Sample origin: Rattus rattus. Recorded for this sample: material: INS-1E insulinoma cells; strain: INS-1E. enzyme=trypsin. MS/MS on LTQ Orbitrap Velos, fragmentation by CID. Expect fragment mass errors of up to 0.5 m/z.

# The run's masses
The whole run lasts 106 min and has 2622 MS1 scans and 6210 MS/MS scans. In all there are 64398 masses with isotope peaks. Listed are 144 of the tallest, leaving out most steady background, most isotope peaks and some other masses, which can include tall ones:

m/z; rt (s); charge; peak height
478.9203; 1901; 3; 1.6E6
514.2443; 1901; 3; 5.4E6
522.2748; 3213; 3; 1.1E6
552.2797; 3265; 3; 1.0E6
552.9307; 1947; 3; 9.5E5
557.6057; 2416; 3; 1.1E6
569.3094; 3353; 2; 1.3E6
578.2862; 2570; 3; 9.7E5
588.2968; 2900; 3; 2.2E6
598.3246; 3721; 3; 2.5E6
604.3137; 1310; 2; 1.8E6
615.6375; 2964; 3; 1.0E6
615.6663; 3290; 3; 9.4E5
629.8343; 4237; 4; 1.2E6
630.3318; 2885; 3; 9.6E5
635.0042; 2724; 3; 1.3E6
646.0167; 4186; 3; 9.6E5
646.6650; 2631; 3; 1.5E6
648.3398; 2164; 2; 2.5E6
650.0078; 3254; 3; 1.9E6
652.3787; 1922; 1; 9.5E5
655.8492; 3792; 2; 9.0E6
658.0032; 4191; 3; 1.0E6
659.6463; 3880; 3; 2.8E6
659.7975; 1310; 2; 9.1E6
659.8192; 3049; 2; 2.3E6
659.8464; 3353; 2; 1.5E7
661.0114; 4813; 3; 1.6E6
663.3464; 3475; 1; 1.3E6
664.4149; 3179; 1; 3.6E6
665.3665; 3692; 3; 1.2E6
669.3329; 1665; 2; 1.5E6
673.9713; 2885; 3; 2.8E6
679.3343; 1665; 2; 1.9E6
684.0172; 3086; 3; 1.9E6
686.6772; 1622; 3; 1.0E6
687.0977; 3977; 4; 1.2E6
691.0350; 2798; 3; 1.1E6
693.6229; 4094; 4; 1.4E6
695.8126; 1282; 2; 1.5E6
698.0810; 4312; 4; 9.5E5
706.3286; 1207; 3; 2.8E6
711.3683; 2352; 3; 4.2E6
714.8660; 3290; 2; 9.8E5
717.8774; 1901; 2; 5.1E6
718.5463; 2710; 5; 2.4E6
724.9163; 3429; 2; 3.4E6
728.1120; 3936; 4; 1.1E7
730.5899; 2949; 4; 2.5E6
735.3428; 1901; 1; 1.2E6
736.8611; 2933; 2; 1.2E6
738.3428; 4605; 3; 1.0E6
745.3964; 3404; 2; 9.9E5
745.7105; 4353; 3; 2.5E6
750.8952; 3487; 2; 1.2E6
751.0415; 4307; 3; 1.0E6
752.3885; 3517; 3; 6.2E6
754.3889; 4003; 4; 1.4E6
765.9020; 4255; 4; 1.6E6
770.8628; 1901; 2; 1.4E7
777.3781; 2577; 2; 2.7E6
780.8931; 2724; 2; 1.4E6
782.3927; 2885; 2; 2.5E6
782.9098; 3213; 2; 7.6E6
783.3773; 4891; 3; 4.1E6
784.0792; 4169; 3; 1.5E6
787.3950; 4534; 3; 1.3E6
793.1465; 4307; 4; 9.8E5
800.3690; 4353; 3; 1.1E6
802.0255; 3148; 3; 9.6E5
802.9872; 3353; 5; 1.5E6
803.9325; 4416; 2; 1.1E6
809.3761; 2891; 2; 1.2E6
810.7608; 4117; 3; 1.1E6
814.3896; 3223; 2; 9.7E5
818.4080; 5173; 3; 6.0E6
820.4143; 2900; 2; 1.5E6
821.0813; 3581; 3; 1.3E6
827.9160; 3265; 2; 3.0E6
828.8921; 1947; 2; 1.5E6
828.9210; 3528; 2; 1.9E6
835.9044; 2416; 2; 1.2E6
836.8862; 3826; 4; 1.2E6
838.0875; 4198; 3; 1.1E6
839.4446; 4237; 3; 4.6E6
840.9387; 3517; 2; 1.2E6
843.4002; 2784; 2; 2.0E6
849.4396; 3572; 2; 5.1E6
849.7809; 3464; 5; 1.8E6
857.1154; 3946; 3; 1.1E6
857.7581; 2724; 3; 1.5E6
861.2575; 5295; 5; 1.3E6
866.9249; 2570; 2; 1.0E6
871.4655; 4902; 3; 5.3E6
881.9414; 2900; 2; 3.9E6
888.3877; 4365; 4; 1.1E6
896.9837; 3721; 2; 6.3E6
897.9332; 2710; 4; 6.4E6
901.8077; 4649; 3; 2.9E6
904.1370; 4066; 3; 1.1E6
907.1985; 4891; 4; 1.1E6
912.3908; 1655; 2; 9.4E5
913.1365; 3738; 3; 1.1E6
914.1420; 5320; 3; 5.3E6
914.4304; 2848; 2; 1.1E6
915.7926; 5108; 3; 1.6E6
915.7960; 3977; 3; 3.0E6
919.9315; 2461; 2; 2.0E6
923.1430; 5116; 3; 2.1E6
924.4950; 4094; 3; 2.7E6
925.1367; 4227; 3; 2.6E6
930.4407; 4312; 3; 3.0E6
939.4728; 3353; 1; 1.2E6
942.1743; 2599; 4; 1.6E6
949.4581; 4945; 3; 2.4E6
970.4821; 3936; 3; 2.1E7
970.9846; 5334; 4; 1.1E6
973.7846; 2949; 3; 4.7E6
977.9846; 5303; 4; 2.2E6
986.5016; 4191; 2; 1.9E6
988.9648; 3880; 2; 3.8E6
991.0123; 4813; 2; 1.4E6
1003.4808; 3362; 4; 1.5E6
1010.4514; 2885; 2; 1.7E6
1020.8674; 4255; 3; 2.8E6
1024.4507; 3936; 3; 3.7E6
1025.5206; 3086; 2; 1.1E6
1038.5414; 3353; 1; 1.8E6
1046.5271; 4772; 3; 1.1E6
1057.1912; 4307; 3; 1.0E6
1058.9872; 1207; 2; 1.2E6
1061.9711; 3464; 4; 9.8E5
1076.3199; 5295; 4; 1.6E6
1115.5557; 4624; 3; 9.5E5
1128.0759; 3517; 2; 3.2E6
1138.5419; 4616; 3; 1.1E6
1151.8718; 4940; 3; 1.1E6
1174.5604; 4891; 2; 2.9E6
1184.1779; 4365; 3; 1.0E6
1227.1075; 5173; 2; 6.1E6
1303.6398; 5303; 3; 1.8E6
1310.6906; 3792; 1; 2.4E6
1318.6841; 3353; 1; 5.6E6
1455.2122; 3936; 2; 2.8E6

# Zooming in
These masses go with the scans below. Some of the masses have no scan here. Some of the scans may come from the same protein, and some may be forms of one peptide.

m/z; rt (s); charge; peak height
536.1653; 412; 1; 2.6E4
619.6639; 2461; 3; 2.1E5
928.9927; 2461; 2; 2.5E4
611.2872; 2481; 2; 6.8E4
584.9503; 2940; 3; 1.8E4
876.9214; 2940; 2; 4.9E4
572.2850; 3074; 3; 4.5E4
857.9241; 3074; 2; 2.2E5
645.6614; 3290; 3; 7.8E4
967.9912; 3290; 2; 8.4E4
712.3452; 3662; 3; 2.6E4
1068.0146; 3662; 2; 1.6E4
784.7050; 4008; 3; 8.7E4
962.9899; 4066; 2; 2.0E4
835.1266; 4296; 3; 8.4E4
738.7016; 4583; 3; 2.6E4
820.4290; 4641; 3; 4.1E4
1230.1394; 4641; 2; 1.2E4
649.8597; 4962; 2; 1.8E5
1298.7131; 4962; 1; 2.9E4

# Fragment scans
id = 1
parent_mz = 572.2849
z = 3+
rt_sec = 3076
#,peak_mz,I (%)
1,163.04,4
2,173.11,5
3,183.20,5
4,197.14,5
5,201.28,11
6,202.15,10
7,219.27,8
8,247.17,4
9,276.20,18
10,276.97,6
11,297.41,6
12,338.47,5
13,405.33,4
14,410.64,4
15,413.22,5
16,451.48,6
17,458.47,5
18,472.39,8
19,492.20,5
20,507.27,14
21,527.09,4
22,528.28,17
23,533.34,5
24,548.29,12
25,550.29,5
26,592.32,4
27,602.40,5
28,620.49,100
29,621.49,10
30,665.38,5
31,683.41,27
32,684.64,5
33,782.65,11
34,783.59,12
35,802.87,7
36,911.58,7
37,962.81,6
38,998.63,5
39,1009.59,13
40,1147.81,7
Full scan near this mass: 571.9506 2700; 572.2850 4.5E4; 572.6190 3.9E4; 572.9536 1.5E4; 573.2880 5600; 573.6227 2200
Putative peptide: [iTRAQ8plex]-DSIPSEVDYETR
Match probability: 0.99
From: ubiquitinyl hydrolase 1 (Usp24, A0A8I6A2B7, Rattus norvegicus)
Fragment matches: y2 = 276.20, y3 = 405.33, y5 = 683.41, y6 = 782.65, y7 = 911.58, y8 = 998.63, y9++ = 548.29, b2 = 507.27, b3 = 620.49, b8 = 1147.81, y4-H2O = 550.29, y5-H2O = 665.38, b3-H2O = 602.40, b6-H2O++ = 458.47, b3 isotope = 621.49

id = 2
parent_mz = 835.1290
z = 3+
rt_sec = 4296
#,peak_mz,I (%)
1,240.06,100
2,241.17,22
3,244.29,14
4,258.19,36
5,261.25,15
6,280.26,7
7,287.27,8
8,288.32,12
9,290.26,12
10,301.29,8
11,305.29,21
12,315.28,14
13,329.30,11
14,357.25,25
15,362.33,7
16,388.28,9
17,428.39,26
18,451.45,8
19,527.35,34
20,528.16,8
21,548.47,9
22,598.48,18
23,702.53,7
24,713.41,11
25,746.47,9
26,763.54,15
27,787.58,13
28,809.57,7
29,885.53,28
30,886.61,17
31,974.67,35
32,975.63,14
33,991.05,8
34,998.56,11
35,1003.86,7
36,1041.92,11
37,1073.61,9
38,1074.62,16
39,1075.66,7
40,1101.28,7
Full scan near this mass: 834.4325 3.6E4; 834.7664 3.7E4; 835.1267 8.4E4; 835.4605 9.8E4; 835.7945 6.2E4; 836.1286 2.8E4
Putative peptide: [Acetyl]-ASGVAVSDGVIK[iTRAQ8plex]VFNDM[Oxidation]K[iTRAQ8plex]
Match probability: 0.99
From: Cofilin-1 (Cfl1, P45592, Rattus norvegicus)
Fragment matches: y1 = 451.45, y2 = 598.48, y3 = 713.41, y5 = 974.67, y6 = 1073.61, b3 = 258.19, b4 = 357.25, b5 = 428.39, b6 = 527.35, b10 = 885.53, b11 = 998.56, y4-H2O = 809.57, b6 isotope = 528.16, b10 isotope = 886.61, y5 isotope = 975.63

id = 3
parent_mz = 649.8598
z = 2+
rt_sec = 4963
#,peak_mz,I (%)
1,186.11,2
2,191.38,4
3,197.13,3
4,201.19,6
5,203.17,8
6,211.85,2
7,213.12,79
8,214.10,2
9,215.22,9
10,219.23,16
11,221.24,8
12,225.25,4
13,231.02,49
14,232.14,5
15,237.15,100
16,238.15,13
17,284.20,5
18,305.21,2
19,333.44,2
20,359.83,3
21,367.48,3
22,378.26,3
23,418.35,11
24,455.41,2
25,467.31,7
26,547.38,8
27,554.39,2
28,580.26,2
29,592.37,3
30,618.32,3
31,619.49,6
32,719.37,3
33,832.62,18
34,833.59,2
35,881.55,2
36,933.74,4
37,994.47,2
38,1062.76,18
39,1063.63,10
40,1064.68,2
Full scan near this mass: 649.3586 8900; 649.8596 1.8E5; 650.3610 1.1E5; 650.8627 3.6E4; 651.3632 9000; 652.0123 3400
Putative peptide: [iTRAQ8plex]-LEATITEFA
Match probability: 0.99
From: Thioredoxin (Txn, P11232, Rattus norvegicus)
Fragment matches: y2 = 237.15, y4 = 467.31, y8 = 881.55, b1 = 418.35, b2 = 547.38, b3 = 618.32, b4 = 719.37, b5 = 832.62, b6 = 933.74, b7 = 1062.76, y2-H2O = 219.23, b5 isotope = 833.59, b7 isotope = 1063.63

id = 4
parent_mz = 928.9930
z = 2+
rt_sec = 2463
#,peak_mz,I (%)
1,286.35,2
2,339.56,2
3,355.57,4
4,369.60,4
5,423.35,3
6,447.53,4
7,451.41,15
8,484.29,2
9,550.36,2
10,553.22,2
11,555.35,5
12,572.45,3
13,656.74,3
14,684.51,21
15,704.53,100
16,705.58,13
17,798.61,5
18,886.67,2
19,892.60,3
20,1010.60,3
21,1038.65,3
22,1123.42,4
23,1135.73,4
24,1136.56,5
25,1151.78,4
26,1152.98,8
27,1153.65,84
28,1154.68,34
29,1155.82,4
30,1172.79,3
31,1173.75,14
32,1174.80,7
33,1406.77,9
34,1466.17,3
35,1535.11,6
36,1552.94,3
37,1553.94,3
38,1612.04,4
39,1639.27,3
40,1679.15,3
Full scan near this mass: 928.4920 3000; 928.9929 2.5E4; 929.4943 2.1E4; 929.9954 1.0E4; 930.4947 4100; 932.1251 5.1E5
Putative peptide: [iTRAQ8plex]-SYEPQEDPGVK[iTRAQ8plex]
Match probability: 0.99
From: Transaldolase (Taldo1, Q9EQS0, Rattus norvegicus)
Fragment matches: y1 = 451.41, y2 = 550.36, y4 = 704.53, y8 = 1173.75, b2 = 555.35, b3 = 684.51, b6 = 1038.65, b7 = 1153.65, b10 = 1406.77, b5-NH3 = 892.60, b7-H2O = 1135.73, b7-NH3 = 1136.56, a6 = 1010.60, y4 isotope = 705.58, b7 isotope = 1154.68, y8 isotope = 1174.80

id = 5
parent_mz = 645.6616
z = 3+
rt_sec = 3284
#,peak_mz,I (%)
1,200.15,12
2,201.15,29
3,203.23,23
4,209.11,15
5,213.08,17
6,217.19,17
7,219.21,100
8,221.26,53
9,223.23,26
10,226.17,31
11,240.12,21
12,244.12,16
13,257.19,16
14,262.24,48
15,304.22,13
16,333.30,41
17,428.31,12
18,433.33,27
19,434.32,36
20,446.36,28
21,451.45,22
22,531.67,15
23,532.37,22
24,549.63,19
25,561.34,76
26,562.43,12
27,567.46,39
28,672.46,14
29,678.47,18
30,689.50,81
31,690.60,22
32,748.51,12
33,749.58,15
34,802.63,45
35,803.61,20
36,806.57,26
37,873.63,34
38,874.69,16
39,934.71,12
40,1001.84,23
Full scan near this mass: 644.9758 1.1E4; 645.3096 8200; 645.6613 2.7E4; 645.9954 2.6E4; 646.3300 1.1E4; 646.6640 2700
Putative peptide: [iTRAQ8plex]-EDEQQQALQDIASR
Match probability: 0.99
From: DNA ligase (Lig3, A6HHE1, Rattus norvegicus)
Fragment matches: y2 = 262.24, y3 = 333.30, y4 = 446.36, y5 = 561.34, y6 = 689.50, y7 = 802.63, y8 = 873.63, y9 = 1001.84, b1 = 434.32, b3 = 678.47, b4 = 806.57, b5 = 934.71, b7++ = 567.46, y6-NH3 = 672.46, y4-H2O or y8-H2O++ = 428.31, y5 isotope = 562.43, y6 isotope = 690.60, y7 isotope = 803.61, y8 isotope = 874.69

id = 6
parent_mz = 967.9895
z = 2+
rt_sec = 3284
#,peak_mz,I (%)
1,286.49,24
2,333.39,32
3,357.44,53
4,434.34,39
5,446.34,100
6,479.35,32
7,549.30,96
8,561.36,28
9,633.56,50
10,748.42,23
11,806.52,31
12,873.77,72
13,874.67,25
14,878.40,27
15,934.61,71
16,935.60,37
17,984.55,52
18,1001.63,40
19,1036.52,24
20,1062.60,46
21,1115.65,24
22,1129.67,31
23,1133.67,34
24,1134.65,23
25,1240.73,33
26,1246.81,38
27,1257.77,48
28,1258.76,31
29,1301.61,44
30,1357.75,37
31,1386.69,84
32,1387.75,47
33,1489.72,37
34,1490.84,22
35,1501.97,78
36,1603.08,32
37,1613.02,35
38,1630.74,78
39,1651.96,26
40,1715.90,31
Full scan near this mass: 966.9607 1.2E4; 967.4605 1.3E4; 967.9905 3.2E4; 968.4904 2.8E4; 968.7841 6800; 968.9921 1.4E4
Same neutral mass as scan 5, at another charge and at about the same time. The peaks in common include scan 5's b1, b4, b5, y3, y4, y5, y8 and y9.
Putative peptide: [iTRAQ8plex]-EDEQQQALQDIASR
Match probability: 0.99
From: DNA ligase (Lig3, A6HHE1, Rattus norvegicus)
Fragment matches: y3 = 333.39, y4 = 446.34, y5 = 561.36, y8 = 873.77, y9 = 1001.63, y10 = 1129.67, y11 = 1257.77, y12 = 1386.69, y13 = 1501.97, b1 = 434.34, b2 = 549.30, b4 = 806.52, b5 = 934.61, b6 = 1062.60, b7 = 1133.67, b8 = 1246.81, b10 = 1489.72, b11 = 1603.08, b7-H2O = 1115.65, y8 isotope = 874.67, b5 isotope = 935.60, b7 isotope = 1134.65, y11 isotope = 1258.76, y12 isotope = 1387.75, b10 isotope = 1490.84

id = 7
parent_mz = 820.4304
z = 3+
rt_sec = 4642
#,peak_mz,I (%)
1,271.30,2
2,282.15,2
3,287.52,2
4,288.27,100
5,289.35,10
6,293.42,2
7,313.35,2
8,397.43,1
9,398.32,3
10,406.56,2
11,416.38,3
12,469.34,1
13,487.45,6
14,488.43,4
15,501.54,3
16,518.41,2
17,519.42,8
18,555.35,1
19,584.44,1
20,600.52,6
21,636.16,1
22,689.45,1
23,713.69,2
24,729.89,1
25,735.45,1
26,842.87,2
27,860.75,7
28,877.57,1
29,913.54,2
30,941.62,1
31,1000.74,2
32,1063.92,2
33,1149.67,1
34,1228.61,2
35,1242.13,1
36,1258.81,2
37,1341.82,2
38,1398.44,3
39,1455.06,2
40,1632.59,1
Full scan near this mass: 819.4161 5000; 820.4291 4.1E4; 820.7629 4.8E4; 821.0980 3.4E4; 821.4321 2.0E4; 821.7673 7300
Putative peptide: [iTRAQ8plex]-TLPPFPDEDDSNNILAQIR
Match probability: 0.99
From: Junction mediating and regulatory protein, p53 cofactor (Jmy, M0R8J3, Rattus norvegicus)
Fragment matches: y2 = 288.27, y3 = 416.38, y4 = 487.45, y5 = 600.52, y11 = 1258.81, b2 = 519.42, b5 = 860.75, y3-H2O = 398.32, b2-H2O = 501.54

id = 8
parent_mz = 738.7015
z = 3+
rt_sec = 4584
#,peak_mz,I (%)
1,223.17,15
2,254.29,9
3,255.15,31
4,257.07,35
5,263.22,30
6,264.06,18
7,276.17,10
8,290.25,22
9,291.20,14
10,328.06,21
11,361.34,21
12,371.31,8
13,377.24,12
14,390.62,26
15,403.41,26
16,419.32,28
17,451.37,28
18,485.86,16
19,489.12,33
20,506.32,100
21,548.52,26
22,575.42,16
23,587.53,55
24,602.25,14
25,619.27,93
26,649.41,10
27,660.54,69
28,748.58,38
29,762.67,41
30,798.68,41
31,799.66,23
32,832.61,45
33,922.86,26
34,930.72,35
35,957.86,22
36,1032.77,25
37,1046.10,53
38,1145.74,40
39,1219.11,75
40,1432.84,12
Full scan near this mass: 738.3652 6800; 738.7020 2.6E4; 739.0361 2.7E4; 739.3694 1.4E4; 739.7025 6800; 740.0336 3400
Putative peptide: [iTRAQ8plex]-LELM[Oxidation]DM[Oxidation]IAENVLSEDR
Match probability: 0.99
From: Vacuolar protein sorting-associated protein 33A (Vps33a, Q63615, Rattus norvegicus)
Fragment matches: y2 = 290.25, y3 = 419.32, y4 = 506.32, y5 = 619.27, y7 = 832.61, y10 = 1145.74, b3 = 660.54, b11++ = 798.68

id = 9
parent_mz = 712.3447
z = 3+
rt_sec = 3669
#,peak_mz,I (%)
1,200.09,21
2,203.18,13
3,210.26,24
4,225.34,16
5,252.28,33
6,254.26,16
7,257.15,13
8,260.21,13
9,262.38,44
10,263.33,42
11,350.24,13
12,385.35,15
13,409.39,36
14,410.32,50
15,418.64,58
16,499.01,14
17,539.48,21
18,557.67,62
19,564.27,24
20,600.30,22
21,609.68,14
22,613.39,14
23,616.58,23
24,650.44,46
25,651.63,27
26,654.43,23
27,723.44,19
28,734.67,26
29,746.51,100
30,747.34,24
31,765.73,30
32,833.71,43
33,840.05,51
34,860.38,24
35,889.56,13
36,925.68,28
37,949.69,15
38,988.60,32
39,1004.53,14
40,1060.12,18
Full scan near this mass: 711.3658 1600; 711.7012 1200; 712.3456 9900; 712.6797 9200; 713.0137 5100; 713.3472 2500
Putative peptide: [iTRAQ8plex]-LNDVSDM[Oxidation]DSSTQIFSR
Match probability: 0.90
From: TBC1 domain family member 31 (Tbc1d31, D3ZTA2, Rattus norvegicus)
Fragment matches: y2 = 262.38, y3 = 409.39, y5 = 650.44, y8 = 925.68, b1 = 418.64, b4 = 746.51, b5 = 833.71, b11-H2O++ or y6-NH3 = 734.67, b4 isotope = 747.34

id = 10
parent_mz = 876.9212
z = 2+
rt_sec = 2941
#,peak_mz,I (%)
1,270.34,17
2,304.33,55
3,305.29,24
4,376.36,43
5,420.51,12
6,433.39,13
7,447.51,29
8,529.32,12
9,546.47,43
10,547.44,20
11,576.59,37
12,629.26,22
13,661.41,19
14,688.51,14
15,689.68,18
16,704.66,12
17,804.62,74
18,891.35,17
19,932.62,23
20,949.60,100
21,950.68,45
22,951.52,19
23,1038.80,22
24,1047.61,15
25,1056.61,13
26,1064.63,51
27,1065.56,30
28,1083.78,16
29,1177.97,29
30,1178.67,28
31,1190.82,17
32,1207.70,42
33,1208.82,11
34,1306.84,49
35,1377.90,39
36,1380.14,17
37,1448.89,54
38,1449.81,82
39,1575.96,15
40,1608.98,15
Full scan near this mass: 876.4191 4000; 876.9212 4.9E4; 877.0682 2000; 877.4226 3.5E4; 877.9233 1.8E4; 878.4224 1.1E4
Putative peptide: [iTRAQ8plex]-AAEIDC[Carbamidomethyl]QDIEER
Match probability: 0.99
From: Spectrin beta chain (LOC314251, A6HCB4, Rattus norvegicus)
Fragment matches: y2 = 304.33, y3 = 433.39, y4 = 546.47, y5 = 661.41, y7 = 949.60, y8 = 1064.63, y9 = 1177.97, y10 = 1306.84, y11 = 1377.90, b1 = 376.36, b2 = 447.51, b3 = 576.59, b4 = 689.68, b5 = 804.62, b8 = 1207.70, b10 = 1449.81, y4-NH3 = 529.32, y7-NH3 = 932.62, y8-NH3 = 1047.61, b8-NH3 = 1190.82, y4 isotope = 547.44, y7 isotope = 950.68, y8 isotope = 1065.56, b8 isotope = 1208.82

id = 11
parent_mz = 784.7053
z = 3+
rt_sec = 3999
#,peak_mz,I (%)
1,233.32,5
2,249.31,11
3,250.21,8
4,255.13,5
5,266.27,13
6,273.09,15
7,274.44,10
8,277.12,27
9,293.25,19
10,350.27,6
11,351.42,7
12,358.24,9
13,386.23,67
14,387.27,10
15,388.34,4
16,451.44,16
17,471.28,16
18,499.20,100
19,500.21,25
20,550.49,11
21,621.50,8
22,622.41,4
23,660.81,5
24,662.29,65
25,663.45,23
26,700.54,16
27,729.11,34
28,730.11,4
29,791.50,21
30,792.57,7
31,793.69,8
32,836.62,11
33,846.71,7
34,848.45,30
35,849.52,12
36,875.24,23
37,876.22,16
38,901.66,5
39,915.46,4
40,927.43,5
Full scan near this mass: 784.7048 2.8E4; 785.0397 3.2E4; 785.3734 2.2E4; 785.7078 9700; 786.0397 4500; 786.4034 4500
Putative peptide: no reliable match

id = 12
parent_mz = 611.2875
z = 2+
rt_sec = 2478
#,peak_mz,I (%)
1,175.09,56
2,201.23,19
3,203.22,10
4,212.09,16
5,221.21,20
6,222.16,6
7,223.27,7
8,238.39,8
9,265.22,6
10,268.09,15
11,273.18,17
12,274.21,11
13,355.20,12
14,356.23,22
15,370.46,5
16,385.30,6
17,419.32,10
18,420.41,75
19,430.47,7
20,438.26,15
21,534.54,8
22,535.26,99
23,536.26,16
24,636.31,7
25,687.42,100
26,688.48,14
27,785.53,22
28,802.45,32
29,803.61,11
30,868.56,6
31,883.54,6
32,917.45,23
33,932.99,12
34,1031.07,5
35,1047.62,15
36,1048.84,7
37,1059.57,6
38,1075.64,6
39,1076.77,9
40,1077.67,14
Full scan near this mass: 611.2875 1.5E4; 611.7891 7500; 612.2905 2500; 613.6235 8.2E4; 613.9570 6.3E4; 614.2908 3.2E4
Putative peptide: [iTRAQ8plex]-DDSYFDR
Match probability: 0.85
From: Nuclear receptor coactivator 5 (Ncoa5, A0A8I6AHM9, Rattus norvegicus)
Fragment matches: y1 = 175.09, y5 = 687.42, y6 = 802.45, b1 = 420.41, b2 = 535.26, b4 = 785.53, b6 = 1047.62, y2-NH3 = 273.18, y3-H2O = 419.32, b2 isotope = 536.26, y5 isotope = 688.48, y6 isotope = 803.61

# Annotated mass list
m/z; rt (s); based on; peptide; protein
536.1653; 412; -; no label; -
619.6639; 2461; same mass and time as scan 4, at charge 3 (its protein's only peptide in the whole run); [iTRAQ8plex]-SYEPQEDPGVK[iTRAQ8plex]; Taldo1 (rests on one peptide)
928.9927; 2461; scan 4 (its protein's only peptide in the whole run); [iTRAQ8plex]-SYEPQEDPGVK[iTRAQ8plex]; Taldo1 (rests on one peptide)
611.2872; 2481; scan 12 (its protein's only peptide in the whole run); [iTRAQ8plex]-DDSYFDR; Ncoa5 (rests on one peptide)
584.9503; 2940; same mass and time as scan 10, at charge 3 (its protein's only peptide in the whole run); [iTRAQ8plex]-AAEIDC[Carbamidomethyl]QDIEER; Spectrin beta chain (A6HCB4) (rests on one peptide)
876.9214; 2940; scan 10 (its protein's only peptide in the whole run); [iTRAQ8plex]-AAEIDC[Carbamidomethyl]QDIEER; Spectrin beta chain (A6HCB4) (rests on one peptide)
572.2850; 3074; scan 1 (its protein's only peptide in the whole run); [iTRAQ8plex]-DSIPSEVDYETR; Usp24 (rests on one peptide)
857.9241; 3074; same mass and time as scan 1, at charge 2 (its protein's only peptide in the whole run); [iTRAQ8plex]-DSIPSEVDYETR; Usp24 (rests on one peptide)
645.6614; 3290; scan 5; [iTRAQ8plex]-EDEQQQALQDIASR; Lig3
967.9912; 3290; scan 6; [iTRAQ8plex]-EDEQQQALQDIASR; Lig3
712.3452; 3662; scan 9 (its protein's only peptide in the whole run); [iTRAQ8plex]-LNDVSDM[Oxidation]DSSTQIFSR; Tbc1d31 (rests on one peptide)
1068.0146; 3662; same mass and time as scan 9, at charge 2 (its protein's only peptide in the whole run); [iTRAQ8plex]-LNDVSDM[Oxidation]DSSTQIFSR; Tbc1d31 (rests on one peptide)
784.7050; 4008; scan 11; no label; -
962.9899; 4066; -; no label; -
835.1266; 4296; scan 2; [Acetyl]-ASGVAVSDGVIK[iTRAQ8plex]VFNDM[Oxidation]K[iTRAQ8plex]; Cfl1
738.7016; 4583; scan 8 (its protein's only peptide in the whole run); [iTRAQ8plex]-LELM[Oxidation]DM[Oxidation]IAENVLSEDR; Vps33a (rests on one peptide)
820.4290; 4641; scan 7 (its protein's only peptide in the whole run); [iTRAQ8plex]-TLPPFPDEDDSNNILAQIR; Jmy (rests on one peptide)
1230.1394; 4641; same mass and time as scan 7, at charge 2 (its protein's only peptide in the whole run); [iTRAQ8plex]-TLPPFPDEDDSNNILAQIR; Jmy (rests on one peptide)
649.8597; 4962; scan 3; [iTRAQ8plex]-LEATITEFA; Txn
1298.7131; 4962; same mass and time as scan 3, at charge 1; [iTRAQ8plex]-LEATITEFA; Txn